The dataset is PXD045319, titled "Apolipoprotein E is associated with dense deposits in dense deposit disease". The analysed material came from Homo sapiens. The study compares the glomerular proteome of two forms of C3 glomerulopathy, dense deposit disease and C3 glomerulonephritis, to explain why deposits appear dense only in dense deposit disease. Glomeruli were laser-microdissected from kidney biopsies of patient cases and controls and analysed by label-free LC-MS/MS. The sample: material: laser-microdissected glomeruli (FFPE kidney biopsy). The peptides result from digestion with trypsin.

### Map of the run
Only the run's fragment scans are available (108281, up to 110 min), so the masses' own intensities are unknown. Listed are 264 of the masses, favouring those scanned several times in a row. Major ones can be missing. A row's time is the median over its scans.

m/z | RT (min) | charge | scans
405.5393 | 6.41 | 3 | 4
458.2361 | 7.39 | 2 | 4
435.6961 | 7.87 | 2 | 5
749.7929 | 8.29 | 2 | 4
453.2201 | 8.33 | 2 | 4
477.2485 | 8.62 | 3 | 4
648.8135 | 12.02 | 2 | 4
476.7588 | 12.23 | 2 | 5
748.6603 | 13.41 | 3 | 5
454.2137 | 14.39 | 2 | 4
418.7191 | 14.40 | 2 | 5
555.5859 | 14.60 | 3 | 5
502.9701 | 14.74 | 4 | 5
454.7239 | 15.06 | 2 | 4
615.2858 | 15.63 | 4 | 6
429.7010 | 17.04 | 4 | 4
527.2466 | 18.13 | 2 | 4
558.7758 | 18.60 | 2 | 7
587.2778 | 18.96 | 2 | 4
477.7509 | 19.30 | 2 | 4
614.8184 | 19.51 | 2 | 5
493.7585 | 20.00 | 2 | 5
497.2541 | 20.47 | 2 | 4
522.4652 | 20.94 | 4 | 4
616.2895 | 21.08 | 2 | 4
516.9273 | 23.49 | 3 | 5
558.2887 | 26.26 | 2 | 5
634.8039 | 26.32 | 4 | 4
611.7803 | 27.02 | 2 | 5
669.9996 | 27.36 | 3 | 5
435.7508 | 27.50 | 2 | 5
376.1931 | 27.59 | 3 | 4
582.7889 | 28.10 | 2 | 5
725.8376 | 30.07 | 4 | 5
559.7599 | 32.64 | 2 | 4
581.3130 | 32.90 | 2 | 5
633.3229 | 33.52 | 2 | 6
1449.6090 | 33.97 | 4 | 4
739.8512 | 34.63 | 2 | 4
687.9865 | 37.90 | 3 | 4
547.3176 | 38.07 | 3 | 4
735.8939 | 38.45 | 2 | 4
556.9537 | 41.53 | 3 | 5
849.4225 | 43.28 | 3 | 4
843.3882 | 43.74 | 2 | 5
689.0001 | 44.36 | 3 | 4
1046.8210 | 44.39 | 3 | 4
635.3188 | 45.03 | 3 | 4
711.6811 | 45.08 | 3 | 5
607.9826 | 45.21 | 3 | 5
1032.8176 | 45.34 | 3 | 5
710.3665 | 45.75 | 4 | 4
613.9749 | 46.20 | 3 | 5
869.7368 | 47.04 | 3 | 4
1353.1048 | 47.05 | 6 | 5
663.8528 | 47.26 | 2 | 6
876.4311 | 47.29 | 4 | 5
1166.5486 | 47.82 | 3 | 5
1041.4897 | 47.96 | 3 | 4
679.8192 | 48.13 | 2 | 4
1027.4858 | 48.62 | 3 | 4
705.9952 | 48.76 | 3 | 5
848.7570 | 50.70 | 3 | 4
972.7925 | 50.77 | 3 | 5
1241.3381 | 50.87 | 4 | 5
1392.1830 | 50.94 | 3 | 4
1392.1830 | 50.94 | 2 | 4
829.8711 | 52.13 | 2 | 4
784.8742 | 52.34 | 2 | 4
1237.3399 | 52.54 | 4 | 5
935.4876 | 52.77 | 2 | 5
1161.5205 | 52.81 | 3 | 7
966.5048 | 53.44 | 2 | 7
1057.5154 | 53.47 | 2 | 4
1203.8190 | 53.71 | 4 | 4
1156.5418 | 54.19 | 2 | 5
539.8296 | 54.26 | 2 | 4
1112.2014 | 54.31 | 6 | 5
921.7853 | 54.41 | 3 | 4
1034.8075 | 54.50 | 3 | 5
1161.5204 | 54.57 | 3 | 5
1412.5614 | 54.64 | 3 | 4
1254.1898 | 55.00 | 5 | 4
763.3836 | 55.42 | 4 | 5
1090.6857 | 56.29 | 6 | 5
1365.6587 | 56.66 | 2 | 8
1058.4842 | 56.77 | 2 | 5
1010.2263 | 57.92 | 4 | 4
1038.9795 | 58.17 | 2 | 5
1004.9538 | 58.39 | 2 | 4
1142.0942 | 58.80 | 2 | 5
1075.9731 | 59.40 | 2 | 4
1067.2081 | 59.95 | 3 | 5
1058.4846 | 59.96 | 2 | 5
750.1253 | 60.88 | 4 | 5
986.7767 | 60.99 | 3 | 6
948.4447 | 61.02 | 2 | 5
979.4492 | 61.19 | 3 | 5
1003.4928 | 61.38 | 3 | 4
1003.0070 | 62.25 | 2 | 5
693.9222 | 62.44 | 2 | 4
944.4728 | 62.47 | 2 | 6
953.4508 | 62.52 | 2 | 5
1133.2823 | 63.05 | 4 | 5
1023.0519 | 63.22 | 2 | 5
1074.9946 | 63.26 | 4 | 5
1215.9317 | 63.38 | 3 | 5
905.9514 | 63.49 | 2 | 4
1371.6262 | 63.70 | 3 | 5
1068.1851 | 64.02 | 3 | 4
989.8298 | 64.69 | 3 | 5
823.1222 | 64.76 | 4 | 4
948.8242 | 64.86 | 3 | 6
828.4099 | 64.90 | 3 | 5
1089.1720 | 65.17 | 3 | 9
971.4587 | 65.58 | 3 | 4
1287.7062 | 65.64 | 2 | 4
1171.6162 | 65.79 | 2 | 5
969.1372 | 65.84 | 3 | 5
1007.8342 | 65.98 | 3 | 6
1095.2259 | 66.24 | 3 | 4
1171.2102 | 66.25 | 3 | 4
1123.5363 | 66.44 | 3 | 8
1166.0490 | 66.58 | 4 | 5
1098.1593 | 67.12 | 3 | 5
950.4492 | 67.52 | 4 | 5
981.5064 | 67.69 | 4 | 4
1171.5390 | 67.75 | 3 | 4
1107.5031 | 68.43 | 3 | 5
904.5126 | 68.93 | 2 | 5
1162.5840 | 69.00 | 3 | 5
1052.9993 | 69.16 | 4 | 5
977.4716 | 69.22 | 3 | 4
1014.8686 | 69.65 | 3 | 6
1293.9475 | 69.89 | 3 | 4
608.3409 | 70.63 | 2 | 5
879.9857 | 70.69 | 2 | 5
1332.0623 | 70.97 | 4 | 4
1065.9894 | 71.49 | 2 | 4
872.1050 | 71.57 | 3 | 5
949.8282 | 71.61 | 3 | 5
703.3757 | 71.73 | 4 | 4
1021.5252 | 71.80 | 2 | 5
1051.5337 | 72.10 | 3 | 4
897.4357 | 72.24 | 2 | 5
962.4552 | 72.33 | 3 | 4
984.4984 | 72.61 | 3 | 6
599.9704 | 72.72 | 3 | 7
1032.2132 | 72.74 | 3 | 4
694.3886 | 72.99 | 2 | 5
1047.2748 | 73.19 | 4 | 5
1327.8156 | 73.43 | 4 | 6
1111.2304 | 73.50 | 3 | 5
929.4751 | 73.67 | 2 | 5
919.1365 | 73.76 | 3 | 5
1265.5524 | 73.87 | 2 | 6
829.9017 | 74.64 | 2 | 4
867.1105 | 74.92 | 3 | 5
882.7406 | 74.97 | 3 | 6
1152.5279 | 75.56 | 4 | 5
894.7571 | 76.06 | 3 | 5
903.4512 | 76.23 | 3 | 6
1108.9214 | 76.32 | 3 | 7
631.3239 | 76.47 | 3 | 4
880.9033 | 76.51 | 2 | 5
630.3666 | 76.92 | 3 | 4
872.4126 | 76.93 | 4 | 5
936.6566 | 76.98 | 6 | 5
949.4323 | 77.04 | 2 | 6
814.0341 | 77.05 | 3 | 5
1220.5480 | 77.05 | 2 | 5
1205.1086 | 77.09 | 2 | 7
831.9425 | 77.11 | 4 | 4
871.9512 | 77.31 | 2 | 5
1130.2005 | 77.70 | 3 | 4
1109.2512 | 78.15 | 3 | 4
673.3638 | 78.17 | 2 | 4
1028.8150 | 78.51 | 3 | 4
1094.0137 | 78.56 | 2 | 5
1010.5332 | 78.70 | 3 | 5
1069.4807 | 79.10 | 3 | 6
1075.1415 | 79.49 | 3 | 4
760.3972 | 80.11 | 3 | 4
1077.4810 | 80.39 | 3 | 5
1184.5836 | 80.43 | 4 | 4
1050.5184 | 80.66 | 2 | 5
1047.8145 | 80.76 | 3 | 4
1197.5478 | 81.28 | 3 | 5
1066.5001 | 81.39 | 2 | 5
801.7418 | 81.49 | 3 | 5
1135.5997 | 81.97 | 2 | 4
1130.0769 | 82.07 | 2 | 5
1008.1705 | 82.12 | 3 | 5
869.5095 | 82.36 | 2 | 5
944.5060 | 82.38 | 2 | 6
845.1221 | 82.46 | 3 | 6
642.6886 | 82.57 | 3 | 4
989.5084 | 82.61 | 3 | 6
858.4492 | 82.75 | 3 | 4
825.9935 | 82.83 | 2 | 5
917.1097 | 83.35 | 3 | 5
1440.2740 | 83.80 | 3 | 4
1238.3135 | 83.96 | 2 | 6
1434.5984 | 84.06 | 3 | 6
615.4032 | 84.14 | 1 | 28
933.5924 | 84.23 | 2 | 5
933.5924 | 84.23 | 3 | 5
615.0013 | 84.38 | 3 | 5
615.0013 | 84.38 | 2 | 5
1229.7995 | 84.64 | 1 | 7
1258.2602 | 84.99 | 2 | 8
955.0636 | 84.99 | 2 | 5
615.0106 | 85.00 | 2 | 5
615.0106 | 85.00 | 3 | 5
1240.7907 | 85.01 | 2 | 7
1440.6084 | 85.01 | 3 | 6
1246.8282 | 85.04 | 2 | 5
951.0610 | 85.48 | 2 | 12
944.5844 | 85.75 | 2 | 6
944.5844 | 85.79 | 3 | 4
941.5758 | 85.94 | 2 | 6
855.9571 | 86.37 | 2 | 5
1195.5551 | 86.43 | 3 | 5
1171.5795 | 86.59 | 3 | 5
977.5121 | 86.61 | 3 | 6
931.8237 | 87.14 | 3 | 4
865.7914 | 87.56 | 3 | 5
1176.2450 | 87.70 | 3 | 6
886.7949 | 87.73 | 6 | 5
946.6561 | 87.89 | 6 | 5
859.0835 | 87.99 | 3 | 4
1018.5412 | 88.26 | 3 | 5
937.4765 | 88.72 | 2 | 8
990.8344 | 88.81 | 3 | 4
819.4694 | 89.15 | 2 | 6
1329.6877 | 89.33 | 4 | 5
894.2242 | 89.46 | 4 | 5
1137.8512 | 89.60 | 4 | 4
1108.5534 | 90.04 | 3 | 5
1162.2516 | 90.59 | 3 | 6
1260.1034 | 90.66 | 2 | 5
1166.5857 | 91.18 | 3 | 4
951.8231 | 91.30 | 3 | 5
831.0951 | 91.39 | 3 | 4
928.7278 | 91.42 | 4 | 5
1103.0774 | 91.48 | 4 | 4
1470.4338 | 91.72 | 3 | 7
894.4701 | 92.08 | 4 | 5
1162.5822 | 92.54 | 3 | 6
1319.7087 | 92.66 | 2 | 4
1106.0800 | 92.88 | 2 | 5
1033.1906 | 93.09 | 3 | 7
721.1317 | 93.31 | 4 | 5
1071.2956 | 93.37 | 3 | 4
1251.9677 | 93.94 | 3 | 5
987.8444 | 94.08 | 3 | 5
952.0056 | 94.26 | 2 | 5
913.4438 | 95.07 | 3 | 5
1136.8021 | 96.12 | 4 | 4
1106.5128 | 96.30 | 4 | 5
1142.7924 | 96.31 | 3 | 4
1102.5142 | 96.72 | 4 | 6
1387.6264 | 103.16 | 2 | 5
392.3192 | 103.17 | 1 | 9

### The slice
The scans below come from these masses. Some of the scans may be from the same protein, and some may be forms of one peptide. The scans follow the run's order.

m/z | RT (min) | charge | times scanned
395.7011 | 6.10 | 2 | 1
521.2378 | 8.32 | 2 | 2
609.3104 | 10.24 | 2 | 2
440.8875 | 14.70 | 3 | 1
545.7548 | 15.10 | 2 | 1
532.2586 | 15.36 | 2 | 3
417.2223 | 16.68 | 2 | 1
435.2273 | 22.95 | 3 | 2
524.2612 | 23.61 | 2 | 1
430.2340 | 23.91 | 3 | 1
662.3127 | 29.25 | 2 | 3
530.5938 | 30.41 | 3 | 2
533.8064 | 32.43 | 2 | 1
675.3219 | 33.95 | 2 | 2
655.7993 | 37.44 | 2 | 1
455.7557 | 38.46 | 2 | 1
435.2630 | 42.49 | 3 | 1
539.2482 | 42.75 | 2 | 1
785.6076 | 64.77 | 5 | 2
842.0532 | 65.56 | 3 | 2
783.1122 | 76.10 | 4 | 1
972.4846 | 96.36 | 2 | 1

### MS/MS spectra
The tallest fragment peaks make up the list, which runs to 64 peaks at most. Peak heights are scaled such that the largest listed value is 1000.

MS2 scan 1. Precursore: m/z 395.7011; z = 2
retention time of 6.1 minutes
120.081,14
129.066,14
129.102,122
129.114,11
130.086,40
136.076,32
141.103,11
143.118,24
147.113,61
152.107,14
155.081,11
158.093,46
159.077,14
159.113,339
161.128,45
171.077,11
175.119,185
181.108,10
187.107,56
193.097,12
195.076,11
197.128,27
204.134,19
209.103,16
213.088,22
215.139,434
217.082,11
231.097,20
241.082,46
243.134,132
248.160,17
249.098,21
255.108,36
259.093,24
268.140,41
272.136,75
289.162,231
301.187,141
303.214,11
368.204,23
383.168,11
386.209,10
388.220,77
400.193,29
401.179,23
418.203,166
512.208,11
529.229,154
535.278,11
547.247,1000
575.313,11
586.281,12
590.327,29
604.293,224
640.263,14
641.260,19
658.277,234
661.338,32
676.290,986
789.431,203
Peak identities: y1 (147.113), y2 (204.134), y3 (301.187), y4 (388.220), y6 (604.293), b2 (187.107), y1-18 (129.102), y1-17 (130.086), y6-18 (586.281), a2 (159.113)
Rank 1: SVSESPGK
Certainty: moderate
Competing matches: none in contention
Protein: Immunoglobulin lambda variable 6-57 (IGLV6-57, P01721), if the peptide is right

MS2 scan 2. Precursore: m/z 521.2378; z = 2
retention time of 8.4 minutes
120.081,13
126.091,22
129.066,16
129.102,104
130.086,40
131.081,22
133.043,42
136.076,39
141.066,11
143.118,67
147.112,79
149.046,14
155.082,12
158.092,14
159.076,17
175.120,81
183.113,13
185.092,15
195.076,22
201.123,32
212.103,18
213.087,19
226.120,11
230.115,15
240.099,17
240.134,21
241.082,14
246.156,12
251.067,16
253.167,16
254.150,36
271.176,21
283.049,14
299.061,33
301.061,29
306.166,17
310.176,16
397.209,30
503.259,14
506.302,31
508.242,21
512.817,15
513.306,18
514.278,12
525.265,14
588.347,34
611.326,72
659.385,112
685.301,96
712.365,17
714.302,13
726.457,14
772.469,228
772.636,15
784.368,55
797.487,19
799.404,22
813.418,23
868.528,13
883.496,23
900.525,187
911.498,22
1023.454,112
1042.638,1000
Peak identities: y1 (147.112), y2 (310.176), y3 (397.209), y4 (525.265), y5 (685.301), y6 (784.368), y1-18 (129.102), y1-17 (130.086), y4-17 (508.242), b2-18 (240.099), b2-17 (241.082), a2 (230.115), immonium C(cam) (133.043), immonium Y (136.076)
Rank 1: QEVC[+57.0215]QSYK
Certainty: strong
Competing matches: none in contention
Protein: Annexin A6 (ANXA6, P08133)

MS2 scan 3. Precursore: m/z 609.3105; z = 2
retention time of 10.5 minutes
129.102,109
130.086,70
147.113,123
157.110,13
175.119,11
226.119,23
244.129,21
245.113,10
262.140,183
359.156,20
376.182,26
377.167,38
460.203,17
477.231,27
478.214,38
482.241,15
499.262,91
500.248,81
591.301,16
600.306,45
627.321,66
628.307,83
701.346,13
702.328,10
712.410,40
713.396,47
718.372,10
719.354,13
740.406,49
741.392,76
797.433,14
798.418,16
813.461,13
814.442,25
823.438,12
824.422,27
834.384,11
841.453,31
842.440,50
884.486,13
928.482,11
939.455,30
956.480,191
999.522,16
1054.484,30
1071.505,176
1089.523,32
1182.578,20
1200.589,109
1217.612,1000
Peak identities: y1 (147.113), y2 (262.140), y3 (377.167), y4 (478.214), y5 (591.301), y6 (719.354), y7 (834.384), b4 (499.262), b5 (627.321), b6 (740.406), b7 (841.453), b8 (956.480), b9 (1071.505), y1-18 (129.102), y1-17 (130.086), y2-18 (244.129), y2-17 (245.113), y3-18 (359.156), y4-18 (460.203), y6-18 (701.346), y6-17 (702.328), b4-17 (482.241), b7-18 (823.438), b7-17 (824.422), b8-17 (939.455), b9-17 (1054.484), a6 (712.410), a7 (813.461), a8 (928.482), parent-18^2 (600.306), parent (1217.612)
Rank 1: RQVDQLTN[+0.9840]DK
Certainty: very strong
Competing matches: none in contention
Protein: Vimentin (VIM, P08670)

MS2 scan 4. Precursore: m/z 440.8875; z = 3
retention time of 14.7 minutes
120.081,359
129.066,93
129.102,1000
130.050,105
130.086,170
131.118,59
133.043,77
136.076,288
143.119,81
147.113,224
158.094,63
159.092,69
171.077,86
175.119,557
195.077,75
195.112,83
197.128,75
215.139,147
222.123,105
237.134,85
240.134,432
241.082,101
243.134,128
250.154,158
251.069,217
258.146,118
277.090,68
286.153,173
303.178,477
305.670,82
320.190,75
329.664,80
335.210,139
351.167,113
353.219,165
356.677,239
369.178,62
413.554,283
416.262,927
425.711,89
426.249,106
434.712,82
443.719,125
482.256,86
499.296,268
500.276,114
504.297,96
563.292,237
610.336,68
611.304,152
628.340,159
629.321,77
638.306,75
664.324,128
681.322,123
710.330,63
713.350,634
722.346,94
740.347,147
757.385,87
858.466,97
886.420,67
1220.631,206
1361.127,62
Peak identities: y1 (175.119), y2 (303.178), y3 (416.262), y4 (563.292), b2 (258.146), b4 (500.276), b5 (629.321), y1-17 (158.094), y2-17 (286.153), y4-64 (499.296), y5-64 (628.340), y6-64 (757.385), b2-18 (240.134), b3-18 (353.219), b4-18 (482.256), b5-18 (611.304), b6-18 (740.347)
Rank 1: EKLQ[+0.9840]EEM[+15.9949]LQR
Certainty: very strong
Competing matches: none in contention
Protein: Vimentin (VIM, P08670)

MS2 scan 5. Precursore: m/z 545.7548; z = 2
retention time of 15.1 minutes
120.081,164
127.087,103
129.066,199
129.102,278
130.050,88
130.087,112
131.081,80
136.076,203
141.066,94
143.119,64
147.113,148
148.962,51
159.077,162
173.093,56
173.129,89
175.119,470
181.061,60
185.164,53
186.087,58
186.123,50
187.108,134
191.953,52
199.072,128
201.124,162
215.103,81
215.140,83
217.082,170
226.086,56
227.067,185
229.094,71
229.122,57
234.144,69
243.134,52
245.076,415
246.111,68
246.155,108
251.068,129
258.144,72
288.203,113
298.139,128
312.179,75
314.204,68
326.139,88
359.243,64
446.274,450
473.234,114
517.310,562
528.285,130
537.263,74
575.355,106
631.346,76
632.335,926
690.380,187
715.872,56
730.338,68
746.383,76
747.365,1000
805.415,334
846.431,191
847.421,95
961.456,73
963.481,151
Peak identities: y1 (175.119), y2 (246.155), y3 (359.243), y4 (446.274), y5 (517.310), y6 (632.335), y7 (747.365), y8 (846.431), y9 (961.456), b2 (245.076), y7-17 (730.338), b2-18 (227.067), b3-18 (326.139), a2 (217.082), AS-28 internal (131.081), AS-18 internal (141.066), AS internal (159.077), SL-28 internal (173.129), DV-28 internal (187.108), SL internal (201.124), DV internal (215.103)
Rank 1: Q[+0.9840]DVDN[+0.9840]ASLAR
Certainty: very strong
Competing matches: none in contention
Protein: Vimentin (VIM, P08670)

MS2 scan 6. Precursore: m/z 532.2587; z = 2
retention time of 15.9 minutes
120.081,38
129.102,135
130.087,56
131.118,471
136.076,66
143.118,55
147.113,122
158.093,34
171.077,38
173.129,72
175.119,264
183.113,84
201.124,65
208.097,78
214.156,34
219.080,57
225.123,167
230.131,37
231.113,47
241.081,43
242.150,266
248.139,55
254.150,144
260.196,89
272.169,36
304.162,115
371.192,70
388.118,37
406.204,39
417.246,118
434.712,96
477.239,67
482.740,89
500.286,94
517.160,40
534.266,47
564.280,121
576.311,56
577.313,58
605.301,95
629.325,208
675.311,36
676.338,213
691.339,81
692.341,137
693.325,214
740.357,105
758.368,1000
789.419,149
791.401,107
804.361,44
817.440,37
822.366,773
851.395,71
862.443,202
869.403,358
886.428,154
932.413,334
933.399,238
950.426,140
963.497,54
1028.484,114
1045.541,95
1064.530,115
Peak identities: y1 (175.119), y2 (304.162), y3 (417.246), y4 (564.280), y5 (693.325), y6 (822.366), y7 (950.426), b2 (242.150), b3 (371.192), y1-17 (158.093), y4-64 (500.286), y5-64 (629.325), y5-18 (675.311), y6-64 (758.368), y6-18 (804.361), y7-64 (886.428), y7-18 (932.413), y7-17 (933.399), b2-17 (225.123), a2 (214.156)
Rank 1: LQEEM[+15.9949]LQ[+0.9840]R
Certainty: very strong
Competing matches: none in contention
Protein: Vimentin (VIM, P08670)

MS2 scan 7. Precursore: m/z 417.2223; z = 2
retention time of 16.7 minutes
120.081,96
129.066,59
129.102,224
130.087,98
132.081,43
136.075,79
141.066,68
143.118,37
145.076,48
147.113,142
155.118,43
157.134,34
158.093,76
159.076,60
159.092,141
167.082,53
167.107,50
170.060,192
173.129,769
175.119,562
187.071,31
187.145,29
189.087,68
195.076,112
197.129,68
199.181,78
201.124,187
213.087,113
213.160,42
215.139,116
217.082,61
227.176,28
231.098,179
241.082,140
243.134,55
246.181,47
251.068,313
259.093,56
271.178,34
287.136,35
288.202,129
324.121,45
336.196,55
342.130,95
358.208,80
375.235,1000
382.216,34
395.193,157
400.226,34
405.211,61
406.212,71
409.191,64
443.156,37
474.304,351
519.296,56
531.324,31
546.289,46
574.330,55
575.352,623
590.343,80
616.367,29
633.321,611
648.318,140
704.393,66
Peak identities: y1 (175.119), y2 (288.202), y3 (375.235), y4 (474.304), y5 (575.352), y6 (704.393), b2 (259.093), y1-17 (158.093), y2-17 (271.178), y3-17 (358.208), b2-18 (241.082), b3-18 (342.130), a2 (231.098)
Rank 1: EETVSLR
Certainty: very strong
Competing matches: none in contention
Protein: Proteasome subunit beta type-1 (PSMB1, P20618)

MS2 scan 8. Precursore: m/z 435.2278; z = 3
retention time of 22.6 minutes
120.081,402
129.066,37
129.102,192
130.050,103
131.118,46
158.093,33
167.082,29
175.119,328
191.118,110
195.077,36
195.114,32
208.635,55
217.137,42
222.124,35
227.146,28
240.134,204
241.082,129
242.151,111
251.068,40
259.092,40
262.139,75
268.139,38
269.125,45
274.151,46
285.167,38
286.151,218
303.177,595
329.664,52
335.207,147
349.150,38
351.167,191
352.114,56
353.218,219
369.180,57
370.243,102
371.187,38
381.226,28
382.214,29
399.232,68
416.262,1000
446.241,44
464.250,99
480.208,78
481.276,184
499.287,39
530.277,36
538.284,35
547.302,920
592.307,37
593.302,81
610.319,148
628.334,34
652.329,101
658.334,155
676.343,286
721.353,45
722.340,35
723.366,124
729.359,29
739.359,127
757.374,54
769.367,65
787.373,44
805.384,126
Compared with scan 4, this peptide measures about 16.98 Da lighter. Recurring here: that scan's y1, y2 and y3.
Peak identities: y1 (175.119), y2 (303.177), y3 (416.262), y3^2 (208.635), y4 (547.302), y4^2 (274.151), y5 (676.343), y6 (805.384), b4 (499.287), b5 (628.334), b6 (757.374), y1-17 (158.093), y2-18 (285.167), y2-17 (286.151), y3-17 (399.232), y4-17 (530.277), y5-18 (658.334), y6-18 (787.373), b2-18 (240.134), b3-18 (353.218), b4-18 (481.276), b5-18 (610.319), b6-18 (739.359), EE-18 internal (241.082), LQ internal (242.151), EE internal (259.092), KLQ internal (370.243)
Rank 1: EKLQEEMLQR
Certainty: very strong
Competing matches: none in contention
Protein: Vimentin (VIM, P08670)

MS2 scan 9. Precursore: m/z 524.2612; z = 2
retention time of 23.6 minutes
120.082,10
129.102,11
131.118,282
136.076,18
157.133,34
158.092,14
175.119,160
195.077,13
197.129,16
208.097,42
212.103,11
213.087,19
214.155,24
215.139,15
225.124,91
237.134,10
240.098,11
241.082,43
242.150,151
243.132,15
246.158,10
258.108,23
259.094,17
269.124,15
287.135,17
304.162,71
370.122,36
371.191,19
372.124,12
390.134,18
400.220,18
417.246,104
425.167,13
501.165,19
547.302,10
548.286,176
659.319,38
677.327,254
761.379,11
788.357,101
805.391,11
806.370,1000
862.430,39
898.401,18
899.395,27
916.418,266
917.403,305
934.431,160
Against scan 6, the neutral mass is about 15.99 Da lighter. The peaks in common include that scan's b2, b3, y1, y2 and y3. Moved by the same mass: scan 6's y4 to 548.286, y5 to 677.327, y6 to 806.370, y7 to 934.431.
Peak identities: y1 (175.119), y2 (304.162), y3 (417.246), y4 (548.286), y5 (677.327), y6 (806.370), y7 (934.431), b2 (242.150), b3 (371.191), y1-17 (158.092), y2-17 (287.135), y3-17 (400.220), y5-18 (659.319), y6-18 (788.357), y7-18 (916.418), y7-17 (917.403), b2-17 (225.124), a2 (214.155), LQ[+0.9840]-28 internal (215.139), QE-18 internal (240.098), EE-18 internal (241.082), LQ[+0.9840] internal (243.132), QE internal (258.108), EE internal (259.094), EEM-18 internal (372.124), EEM internal (390.134)
Rank 1: LQEEMLQ[+0.9840]R
Certainty: very strong
Competing matches: none in contention
Protein: Vimentin (VIM, P08670)

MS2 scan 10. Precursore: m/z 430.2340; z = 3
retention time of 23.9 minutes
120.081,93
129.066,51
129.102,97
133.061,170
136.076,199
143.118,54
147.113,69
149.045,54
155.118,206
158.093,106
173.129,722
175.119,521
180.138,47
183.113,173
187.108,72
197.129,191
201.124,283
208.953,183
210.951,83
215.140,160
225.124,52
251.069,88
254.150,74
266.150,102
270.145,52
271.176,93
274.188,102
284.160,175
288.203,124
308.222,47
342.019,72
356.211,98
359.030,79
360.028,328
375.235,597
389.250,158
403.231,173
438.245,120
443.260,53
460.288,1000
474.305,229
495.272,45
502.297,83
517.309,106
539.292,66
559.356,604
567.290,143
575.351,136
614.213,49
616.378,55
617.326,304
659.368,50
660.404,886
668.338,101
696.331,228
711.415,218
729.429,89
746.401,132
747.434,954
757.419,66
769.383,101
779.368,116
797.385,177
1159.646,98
Compared with scan 7, this peptide measures about 455.25 Da heavier. Shared peaks include that scan's y1, y2, y3, y4 and y5. Moved by the same mass: scan 7's y6 to 1159.646 (y10 here).
Peak identities: y1 (175.119), y2 (288.203), y3 (375.235), y4 (474.305), y5 (575.351), y8^2 (495.272), y10 (1159.646), y1-17 (158.093), y2-17 (271.176), b4-18 (438.245), b5-18 (567.290), b6-18 (696.331), b7-18 (797.385)
Rank 1: EGIREETVSLR
Certainty: very strong
Competing matches: none in contention
Protein: Proteasome subunit beta type-1 (PSMB1, P20618)

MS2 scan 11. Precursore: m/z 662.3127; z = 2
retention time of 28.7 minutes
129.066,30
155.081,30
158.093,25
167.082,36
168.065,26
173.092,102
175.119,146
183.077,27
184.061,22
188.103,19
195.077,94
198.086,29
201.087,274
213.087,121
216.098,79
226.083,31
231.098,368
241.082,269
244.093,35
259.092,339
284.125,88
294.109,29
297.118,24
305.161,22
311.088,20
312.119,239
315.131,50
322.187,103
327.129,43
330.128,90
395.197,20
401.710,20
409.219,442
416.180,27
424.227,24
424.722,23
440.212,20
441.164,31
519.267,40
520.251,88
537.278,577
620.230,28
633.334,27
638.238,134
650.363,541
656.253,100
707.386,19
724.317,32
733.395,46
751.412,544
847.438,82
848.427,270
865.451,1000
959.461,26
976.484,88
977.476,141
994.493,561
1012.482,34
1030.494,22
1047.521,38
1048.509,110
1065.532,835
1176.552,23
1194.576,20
Peak identities: y1 (175.119), y2 (322.187), y3 (409.219), y4 (537.278), y5 (650.363), y6 (751.412), y7 (865.451), y8 (994.493), y9 (1065.532), y10 (1194.576), b2 (259.092), b3 (330.128), y1-17 (158.093), y2-17 (305.161), y4-18 (519.267), y4-17 (520.251), y5-17 (633.334), y6-18 (733.395), y7-18 (847.438), y7-17 (848.427), y7-18^2 (424.227), y8-18 (976.484), y8-17 (977.476), y9-18 (1047.521), y9-17 (1048.509), b2-18 (241.082), b3-18 (312.119), b4-18 (441.164), b6-18 (656.253), a2 (231.098), EA-28 internal (173.092), EA-18 internal (183.077), NT-28 internal (188.103), NT-18 internal (198.086), EA internal (201.087), NT internal (216.098), EN-18 internal (226.083), EN internal (244.093), AEN-18 internal (297.118), AEN internal (315.131), AENT internal (416.180)
Rank 1: EEAENTLQSFR
Certainty: very strong
Competing matches: none in contention
Protein: Vimentin (VIM, P08670)

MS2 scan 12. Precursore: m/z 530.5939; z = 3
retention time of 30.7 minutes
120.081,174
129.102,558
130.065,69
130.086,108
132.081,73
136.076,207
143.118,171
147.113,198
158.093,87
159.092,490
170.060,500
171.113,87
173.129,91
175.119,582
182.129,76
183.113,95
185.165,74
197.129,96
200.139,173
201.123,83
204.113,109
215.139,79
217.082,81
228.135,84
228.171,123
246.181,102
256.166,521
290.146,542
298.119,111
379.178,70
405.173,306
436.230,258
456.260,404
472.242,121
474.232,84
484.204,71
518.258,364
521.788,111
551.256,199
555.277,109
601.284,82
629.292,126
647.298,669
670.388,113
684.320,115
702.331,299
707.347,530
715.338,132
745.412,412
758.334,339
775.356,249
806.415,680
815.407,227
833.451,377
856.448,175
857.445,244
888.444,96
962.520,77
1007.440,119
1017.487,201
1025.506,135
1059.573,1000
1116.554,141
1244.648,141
Peak identities: y1 (175.119), y2 (290.146), y3 (405.173), y4 (518.258), y5 (647.298), y6 (775.356), y7 (888.444), y8 (1017.487), y9 (1116.554), y10 (1244.648), b2 (217.082), b6 (702.331), b7 (815.407), b8^2 (472.242), y1-17 (158.093), y5-18 (629.292), y6-17 (758.334), y6-18^2 (379.178), b5-18 (555.277), b6-18 (684.320)
Rank 1: TN[+0.9840]EKVELQELN[+0.9840]DR
Certainty: very strong
Competing matches: none in contention
Protein: Vimentin (VIM, P08670) (or a close relative)

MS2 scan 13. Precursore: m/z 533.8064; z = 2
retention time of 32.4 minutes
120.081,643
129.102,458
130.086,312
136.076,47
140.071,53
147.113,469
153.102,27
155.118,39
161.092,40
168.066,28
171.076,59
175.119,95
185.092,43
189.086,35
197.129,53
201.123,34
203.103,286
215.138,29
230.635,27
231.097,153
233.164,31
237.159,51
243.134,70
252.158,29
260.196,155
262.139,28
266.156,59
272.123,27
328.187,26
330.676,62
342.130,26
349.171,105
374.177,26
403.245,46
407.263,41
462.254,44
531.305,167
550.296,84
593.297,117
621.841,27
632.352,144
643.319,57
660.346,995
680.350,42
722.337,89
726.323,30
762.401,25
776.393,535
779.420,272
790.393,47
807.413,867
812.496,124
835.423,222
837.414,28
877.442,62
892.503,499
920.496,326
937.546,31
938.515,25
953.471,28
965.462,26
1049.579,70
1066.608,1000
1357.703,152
Peak identities: y1 (147.113), y2 (260.196), y3 (407.263), b3 (403.245), b4 (531.305), b4^2 (266.156), b5 (660.346), b5^2 (330.676), b6 (807.413), b7 (920.496), y1-18 (129.102), y1-17 (130.086), b5-17 (643.319), b6-17 (790.393), a5 (632.352), a6 (779.420), a7 (892.503), parent (1066.608), immonium F (120.081)
Rank 1: RVFQEFIK
Certainty: very strong
Competing matches: none in contention
Protein: Annexin A6 (ANXA6, P08133)

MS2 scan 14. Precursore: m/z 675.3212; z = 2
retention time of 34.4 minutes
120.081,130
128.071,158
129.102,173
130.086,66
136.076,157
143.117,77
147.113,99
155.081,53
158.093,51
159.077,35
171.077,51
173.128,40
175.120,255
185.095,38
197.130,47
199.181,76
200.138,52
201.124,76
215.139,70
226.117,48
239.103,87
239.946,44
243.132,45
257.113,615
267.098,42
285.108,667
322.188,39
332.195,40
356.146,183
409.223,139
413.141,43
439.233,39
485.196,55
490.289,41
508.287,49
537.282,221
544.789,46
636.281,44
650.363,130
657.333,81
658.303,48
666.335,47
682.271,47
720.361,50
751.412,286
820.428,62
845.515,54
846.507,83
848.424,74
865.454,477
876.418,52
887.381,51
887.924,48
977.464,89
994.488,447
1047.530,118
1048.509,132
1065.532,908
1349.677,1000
Against scan 11, this peptide measures about 26.02 Da heavier. The peaks in common include scan 11's y2, y3, y4, y5, y6, y7, y8 and y9. Moved by the same mass: that scan's b2 to 285.108, b3 to 356.146.
Peak identities: y1 (175.120), y2 (322.188), y3 (409.223), y4 (537.282), y5 (650.363), y6 (751.412), y7 (865.454), y8 (994.488), y9 (1065.532), b2 (285.108), b3 (356.146), b4 (485.196), y1-17 (158.093), y7-17 (848.424), y8-17 (977.464), y9-18 (1047.530), y9-17 (1048.509), b2-18 (267.098), b6-18 (682.271), a1 (128.071), a2 (257.113), TL-18 internal (197.130), TL internal (215.139), immonium F (120.081)
Rank 1: [+26.0157]-EEAENTLQSFR
Certainty: strong
Competing matches: none in contention
Protein: Vimentin (VIM, P08670)

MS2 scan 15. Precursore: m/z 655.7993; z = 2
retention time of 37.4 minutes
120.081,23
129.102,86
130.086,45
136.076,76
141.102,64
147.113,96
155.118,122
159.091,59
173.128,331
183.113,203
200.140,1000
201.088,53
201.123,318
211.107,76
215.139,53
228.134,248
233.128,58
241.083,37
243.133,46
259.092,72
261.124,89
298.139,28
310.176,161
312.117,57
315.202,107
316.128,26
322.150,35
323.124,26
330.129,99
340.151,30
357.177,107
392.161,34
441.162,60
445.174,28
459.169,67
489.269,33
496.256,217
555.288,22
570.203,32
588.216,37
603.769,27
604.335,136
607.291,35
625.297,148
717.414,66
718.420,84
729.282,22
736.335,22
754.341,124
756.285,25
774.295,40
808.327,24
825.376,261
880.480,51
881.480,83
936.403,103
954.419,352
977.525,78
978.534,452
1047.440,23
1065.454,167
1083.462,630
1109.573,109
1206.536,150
Peak identities: y1 (147.113), y2 (310.176), y3 (496.256), y4 (625.297), y5 (754.341), y6 (825.376), y7 (954.419), y8 (1083.462), b2 (228.134), b3 (357.177), y1-18 (129.102), y1-17 (130.086), y4-18 (607.291), y5-18 (736.335), y7-18 (936.403), y8-18 (1065.454), b2-17 (211.107), b3-17 (340.151), a2 (200.140), EA internal (201.088), LQ[+0.9840]-28 internal (215.139), Q[+0.9840]E-18 internal (241.083), LQ[+0.9840] internal (243.133), Q[+0.9840]E internal (259.092), Q[+0.9840]EA-18 internal (312.117), EW internal (316.128), Q[+0.9840]EA internal (330.129), EEW internal (445.174), Q[+0.9840]EAE internal (459.169), immonium Y (136.076), immonium W (159.091)
Rank 1: NLQ[+0.9840]EAEEWYK
Certainty: very strong
Competing matches: none in contention
Protein: Vimentin (VIM, P08670) (or a close relative)

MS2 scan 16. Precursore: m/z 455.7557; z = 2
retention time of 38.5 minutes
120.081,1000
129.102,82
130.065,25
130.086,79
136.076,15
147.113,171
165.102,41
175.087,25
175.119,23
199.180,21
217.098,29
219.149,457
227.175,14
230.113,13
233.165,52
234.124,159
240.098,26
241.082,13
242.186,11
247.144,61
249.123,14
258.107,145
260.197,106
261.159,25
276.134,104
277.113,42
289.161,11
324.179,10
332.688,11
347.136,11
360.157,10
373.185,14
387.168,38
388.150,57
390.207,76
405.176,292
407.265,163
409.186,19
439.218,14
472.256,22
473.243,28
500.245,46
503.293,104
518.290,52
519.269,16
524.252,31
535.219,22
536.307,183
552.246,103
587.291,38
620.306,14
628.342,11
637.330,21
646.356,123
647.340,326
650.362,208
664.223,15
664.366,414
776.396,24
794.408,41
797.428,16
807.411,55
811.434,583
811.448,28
Against scan 13, this peptide measures about 156.10 Da lighter. Recurring here: scan 13's y1, y2 and y3. Shifted by that mass: scan 13's b3 to 247.144 (b2 here).
Peak identities: y1 (147.113), y2 (260.197), y3 (407.265), y4 (536.307), y5 (664.366), y5^2 (332.688), y6 (811.434), b2 (247.144), y1-18 (129.102), y1-17 (130.086), y2-18 (242.186), y5-18 (646.356), y5-17 (647.340), y6-17 (794.408), a2 (219.149), QE-28 internal (230.113), FI-28 internal (233.165), QE-18 internal (240.098), QE internal (258.107), FI internal (261.159), FQ internal (276.134), FQE-18 internal (387.168), FQE internal (405.176), FQEF internal (552.246), immonium F (120.081)
Rank 1: VFQEFIK
Certainty: very strong
Competing matches: none in contention
Protein: Annexin A6 (ANXA6, P08133)
Further peaks fit a co-eluting peptide: NFFLTNR, charge 2, m/z 456.24; its peaks: y1 (175.119), y2 (289.161), y3 (390.207), b3 (409.186), y4 (503.293), y5 (650.362), y6 (797.428)

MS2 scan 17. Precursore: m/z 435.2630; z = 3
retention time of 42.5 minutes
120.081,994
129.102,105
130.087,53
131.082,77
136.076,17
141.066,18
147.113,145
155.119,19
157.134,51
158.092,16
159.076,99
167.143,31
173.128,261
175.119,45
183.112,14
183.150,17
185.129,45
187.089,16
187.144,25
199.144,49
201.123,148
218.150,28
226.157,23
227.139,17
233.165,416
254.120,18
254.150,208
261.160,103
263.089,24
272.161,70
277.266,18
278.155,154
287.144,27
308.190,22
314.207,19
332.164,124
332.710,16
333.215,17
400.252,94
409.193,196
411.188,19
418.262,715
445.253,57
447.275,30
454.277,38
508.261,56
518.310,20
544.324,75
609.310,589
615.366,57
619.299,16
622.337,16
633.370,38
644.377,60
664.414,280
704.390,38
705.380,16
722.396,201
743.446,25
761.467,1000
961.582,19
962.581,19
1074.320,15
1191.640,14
Peak identities: y1 (147.113), y2 (218.150), y4 (454.277), y6 (664.414), y6^2 (332.710), y7 (761.467), y9 (961.582), b2 (159.076), b3 (272.161), y1-18 (129.102), y1-17 (130.087), y2-17 (201.123), b2-18 (141.066), b3-18 (254.150), a2 (131.082), PPLH internal (445.253), PLHV internal (447.275), PLHVA internal (518.310), PPLHV internal (544.324), PPLHVA internal (615.366), y9 13C (962.581)
Rank 1: ASLASLPPLHVAK
Certainty: very strong
Competing matches: none in contention
Protein: Dynactin subunit 1 (DCTN1, Q14203)

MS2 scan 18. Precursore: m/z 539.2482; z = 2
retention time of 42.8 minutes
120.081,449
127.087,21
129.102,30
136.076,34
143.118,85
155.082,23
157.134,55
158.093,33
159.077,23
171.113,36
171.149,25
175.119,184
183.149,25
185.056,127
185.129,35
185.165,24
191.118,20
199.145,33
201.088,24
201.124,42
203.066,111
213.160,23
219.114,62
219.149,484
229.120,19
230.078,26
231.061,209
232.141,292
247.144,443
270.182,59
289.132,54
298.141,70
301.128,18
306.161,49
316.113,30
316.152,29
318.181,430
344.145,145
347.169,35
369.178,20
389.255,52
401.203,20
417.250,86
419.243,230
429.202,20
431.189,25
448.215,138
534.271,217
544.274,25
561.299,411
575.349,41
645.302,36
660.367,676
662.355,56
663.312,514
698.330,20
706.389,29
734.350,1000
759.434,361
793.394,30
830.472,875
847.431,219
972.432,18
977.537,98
Peak identities: y1 (175.119), y2 (306.161), y3 (419.243), y4 (534.271), y5 (663.312), y6 (734.350), y7 (847.431), b2 (231.061), b3 (344.145), y1-17 (158.093), y2-17 (289.132), y5-18 (645.302), a2 (203.066), a3 (316.152), AED internal (316.113)
Rank 1: DN[+0.9840]LAEDIMR
Certainty: very strong
Competing matches: none in contention
Protein: Vimentin (VIM, P08670)

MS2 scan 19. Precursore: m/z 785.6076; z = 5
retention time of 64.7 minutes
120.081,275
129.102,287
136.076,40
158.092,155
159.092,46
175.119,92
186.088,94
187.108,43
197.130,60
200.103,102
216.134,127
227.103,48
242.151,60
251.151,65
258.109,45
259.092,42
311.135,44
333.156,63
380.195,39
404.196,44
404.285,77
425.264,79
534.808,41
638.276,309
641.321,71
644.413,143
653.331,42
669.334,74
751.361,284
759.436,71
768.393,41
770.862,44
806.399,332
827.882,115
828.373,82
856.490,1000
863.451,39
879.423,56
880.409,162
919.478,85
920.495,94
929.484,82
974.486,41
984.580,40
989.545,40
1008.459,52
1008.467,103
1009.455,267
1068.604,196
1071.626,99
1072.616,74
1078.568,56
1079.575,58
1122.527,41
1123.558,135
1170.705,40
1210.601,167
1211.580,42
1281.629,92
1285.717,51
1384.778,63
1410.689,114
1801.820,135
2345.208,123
Peak identities: y1 (175.119), y6 (644.413), y7 (759.436), y8 (856.490), y9 (984.580), y10 (1071.626), y11 (1170.705), y12 (1285.717), y13 (1384.778), y17^2 (920.495), b2 (251.151), b3 (380.195), b5 (638.276), b6 (751.361), b7 (880.409), b8 (1009.455), b9 (1122.527), b16^2 (974.486), y1-17 (158.092), y21-17 (2345.208), VS internal (187.108), QA internal (200.103), SK internal (216.134), LQ internal (242.151), QE internal (258.109), EE internal (259.092)
Rank 1: LHEEEIQ[+0.9840]ELQAQIQEQHVQIDVDVSKPDLTAALR
Certainty: very weak
Competing matches: LHEEEIQELQAQIQEQHVQ[+0.9840]IDVDVSKPDLTAALR (very weak); LHEEEIQELQAQIQEQHVQIDVDVSKPDLTAALR with an M+1 precursor (very weak); LHEEEIQELQ[+0.9840]AQIQEQHVQIDVDVSKPDLTAALR (very weak)
Protein: Vimentin (VIM, P08670), if the peptide is right

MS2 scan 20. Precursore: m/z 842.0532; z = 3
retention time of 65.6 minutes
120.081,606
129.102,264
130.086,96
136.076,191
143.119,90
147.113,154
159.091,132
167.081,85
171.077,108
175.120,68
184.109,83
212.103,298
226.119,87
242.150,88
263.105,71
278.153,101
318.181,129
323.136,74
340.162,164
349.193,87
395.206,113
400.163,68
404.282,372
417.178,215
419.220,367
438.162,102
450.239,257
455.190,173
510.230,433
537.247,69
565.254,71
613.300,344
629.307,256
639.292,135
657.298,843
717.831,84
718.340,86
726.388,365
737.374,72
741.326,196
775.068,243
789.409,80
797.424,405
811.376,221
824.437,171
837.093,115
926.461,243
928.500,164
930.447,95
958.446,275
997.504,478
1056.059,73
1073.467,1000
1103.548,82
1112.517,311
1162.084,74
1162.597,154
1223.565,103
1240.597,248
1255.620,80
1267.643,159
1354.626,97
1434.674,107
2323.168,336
Peak identities: y1 (147.113), y2 (278.153), y3 (349.193), y4 (450.239), y5 (613.300), y6 (726.388), y7 (797.424), y8 (926.461), y9 (997.504), y10 (1112.517), y11 (1240.597), y12 (1354.626), b4 (395.206), b5 (510.230), b6 (657.298), b8 (811.376), b9 (958.446), b10 (1073.467), b10^2 (537.247), y1-18 (129.102), y1-17 (130.086), y11-17 (1223.565), y13-17 (1434.674), y13-17^2 (717.831), b6-18 (639.292), a6 (629.307), a9 (930.447), PN-28 internal (184.109), PN internal (212.103), DF internal (263.105), PNQ internal (340.162), HDF internal (400.163), DFPG internal (417.178), DPNQ internal (455.190), immonium F (120.081), immonium Y (136.076)
Rank 1: GSIHDFPGFDPNQDAEALYTAMK
Certainty: very strong
Competing matches: none in contention
Protein: Annexin A6 (ANXA6, P08133)

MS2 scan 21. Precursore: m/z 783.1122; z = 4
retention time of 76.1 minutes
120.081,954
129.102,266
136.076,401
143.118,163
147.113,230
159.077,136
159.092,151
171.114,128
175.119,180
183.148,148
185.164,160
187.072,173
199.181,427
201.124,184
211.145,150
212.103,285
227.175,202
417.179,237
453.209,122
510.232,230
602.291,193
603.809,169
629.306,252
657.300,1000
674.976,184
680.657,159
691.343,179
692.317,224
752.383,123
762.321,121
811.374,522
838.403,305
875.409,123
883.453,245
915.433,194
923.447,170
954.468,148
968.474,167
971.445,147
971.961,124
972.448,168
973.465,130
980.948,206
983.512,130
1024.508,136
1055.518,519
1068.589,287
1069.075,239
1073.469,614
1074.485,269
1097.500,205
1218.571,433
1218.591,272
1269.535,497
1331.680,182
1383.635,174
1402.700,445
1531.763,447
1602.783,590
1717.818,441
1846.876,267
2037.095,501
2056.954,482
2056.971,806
Relative to scan 20, this peptide measures about 605.28 Da heavier. Recurring here: scan 20's b5, b6, b8, b10 and y1. Shifted by that mass: scan 20's y3 to 954.468 (y9 here), y4 to 1055.518 (y10 here), y5 to 1218.591 (y11 here), y6 to 1331.680 (y12 here), y7 to 1402.700 (y13 here).
Peak identities: y1 (147.113), y7 (752.383), y9 (954.468), y10 (1055.518), y11 (1218.591), y12 (1331.680), y13 (1402.700), y14 (1531.763), y15 (1602.783), y16 (1717.818), y17^2 (923.447), y19 (2056.971), b5 (510.232), b6 (657.300), b8 (811.374), b10 (1073.469), y1-18 (129.102), y18-18^2 (971.445), y18-17^2 (971.961), a6 (629.306), DA-28 internal (159.077), DA internal (187.072), SI internal (201.124), PN internal (212.103), DFPG internal (417.179), SIHD internal (453.209), immonium F (120.081), immonium Y (136.076)
Rank 1: GSIHDFPGFDPNQDAEALYTAMK[+14.0157]GFGSDK
Certainty: moderate
Competing matches: GSIHDFPGFDPNQDAEALYTAMKGFGSD[+14.0157]K (very weak)
Positional isomers that this scan does not fully resolve.
Protein: Annexin A6 (ANXA6, P08133)

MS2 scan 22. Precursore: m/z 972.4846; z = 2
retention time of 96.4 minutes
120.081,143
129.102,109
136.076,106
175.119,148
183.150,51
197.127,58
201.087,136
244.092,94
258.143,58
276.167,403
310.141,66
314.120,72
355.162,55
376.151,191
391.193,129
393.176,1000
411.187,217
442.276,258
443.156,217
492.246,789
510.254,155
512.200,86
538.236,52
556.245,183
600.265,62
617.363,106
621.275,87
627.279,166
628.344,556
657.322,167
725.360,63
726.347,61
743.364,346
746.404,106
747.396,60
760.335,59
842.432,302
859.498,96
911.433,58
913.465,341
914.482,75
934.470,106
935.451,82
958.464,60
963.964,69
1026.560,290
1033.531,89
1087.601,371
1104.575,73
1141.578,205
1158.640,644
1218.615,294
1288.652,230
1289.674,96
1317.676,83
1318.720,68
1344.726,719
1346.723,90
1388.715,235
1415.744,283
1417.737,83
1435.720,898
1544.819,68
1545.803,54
Peak identities: y1 (175.119), y2 (276.167), y3 (391.193), y5 (617.363), y6 (746.404), y7 (859.498), y9 (1087.601), y10 (1158.640), y11 (1344.726), y12 (1415.744), b6 (600.265), b5-17 (512.200), a3 (258.143)
Rank 1: DGLNEAWADLLELIDTR
Certainty: strong
Competing matches: none in contention

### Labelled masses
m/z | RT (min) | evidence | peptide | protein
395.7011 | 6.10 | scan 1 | SVSESPGK (uncertain) | IGLV6-57, if the peptide is right
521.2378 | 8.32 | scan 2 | QEVC[+57.0215]QSYK | ANXA6
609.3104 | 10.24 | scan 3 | RQVDQLTN[+0.9840]DK | VIM
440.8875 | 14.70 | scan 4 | EKLQ[+0.9840]EEM[+15.9949]LQR | VIM
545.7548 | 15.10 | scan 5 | Q[+0.9840]DVDN[+0.9840]ASLAR | VIM
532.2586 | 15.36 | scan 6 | LQEEM[+15.9949]LQ[+0.9840]R | VIM
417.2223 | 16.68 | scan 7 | EETVSLR | PSMB1
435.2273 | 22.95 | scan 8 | EKLQEEMLQR | VIM
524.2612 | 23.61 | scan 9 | LQEEMLQ[+0.9840]R | VIM
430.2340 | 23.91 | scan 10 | EGIREETVSLR | PSMB1
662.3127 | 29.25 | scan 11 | EEAENTLQSFR | VIM
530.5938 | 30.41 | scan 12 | TN[+0.9840]EKVELQELN[+0.9840]DR | VIM (or a close relative)
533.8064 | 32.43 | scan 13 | RVFQEFIK | ANXA6
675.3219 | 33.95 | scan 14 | [+26.0157]-EEAENTLQSFR | VIM
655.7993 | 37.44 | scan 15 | NLQ[+0.9840]EAEEWYK | VIM (or a close relative)
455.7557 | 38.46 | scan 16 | VFQEFIK | ANXA6
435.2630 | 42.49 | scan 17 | ASLASLPPLHVAK | DCTN1
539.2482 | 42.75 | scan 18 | DN[+0.9840]LAEDIMR | VIM
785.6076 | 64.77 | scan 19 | LHEEEIQ[+0.9840]ELQAQIQEQHVQIDVDVSKPDLTAALR (only a guess) | VIM, if the peptide is right
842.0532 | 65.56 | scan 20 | GSIHDFPGFDPNQDAEALYTAMK | ANXA6
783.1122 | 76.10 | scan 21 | GSIHDFPGFDPNQDAEALYTAMK[+14.0157]GFGSDK (site uncertain) | ANXA6
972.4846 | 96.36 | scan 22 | DGLNEAWADLLELIDTR | -

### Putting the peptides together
- Scans 2, 13, 16, 20 and 21: 5 peptides of Annexin A6 (ANXA6, P08133). These scans cover residues 12-40, 56-63 and 561-568 of its 673 residues.
- Scans 3, 4, 5, 6, 8, 9, 11, 12, 14, 15 and 18: 8 peptides of Vimentin (VIM, P08670). These scans cover residues 101-113, 159-168, 176-184, 187-217 and 283-292 of its 466 residues. 2 of the peptides could also come from a close relative. Scan 19 may belong here too.
- Scans 7 and 10: 2 peptides of Proteasome subunit beta type-1 (PSMB1, P20618). These scans cover residues 229-239 of its 241 residues.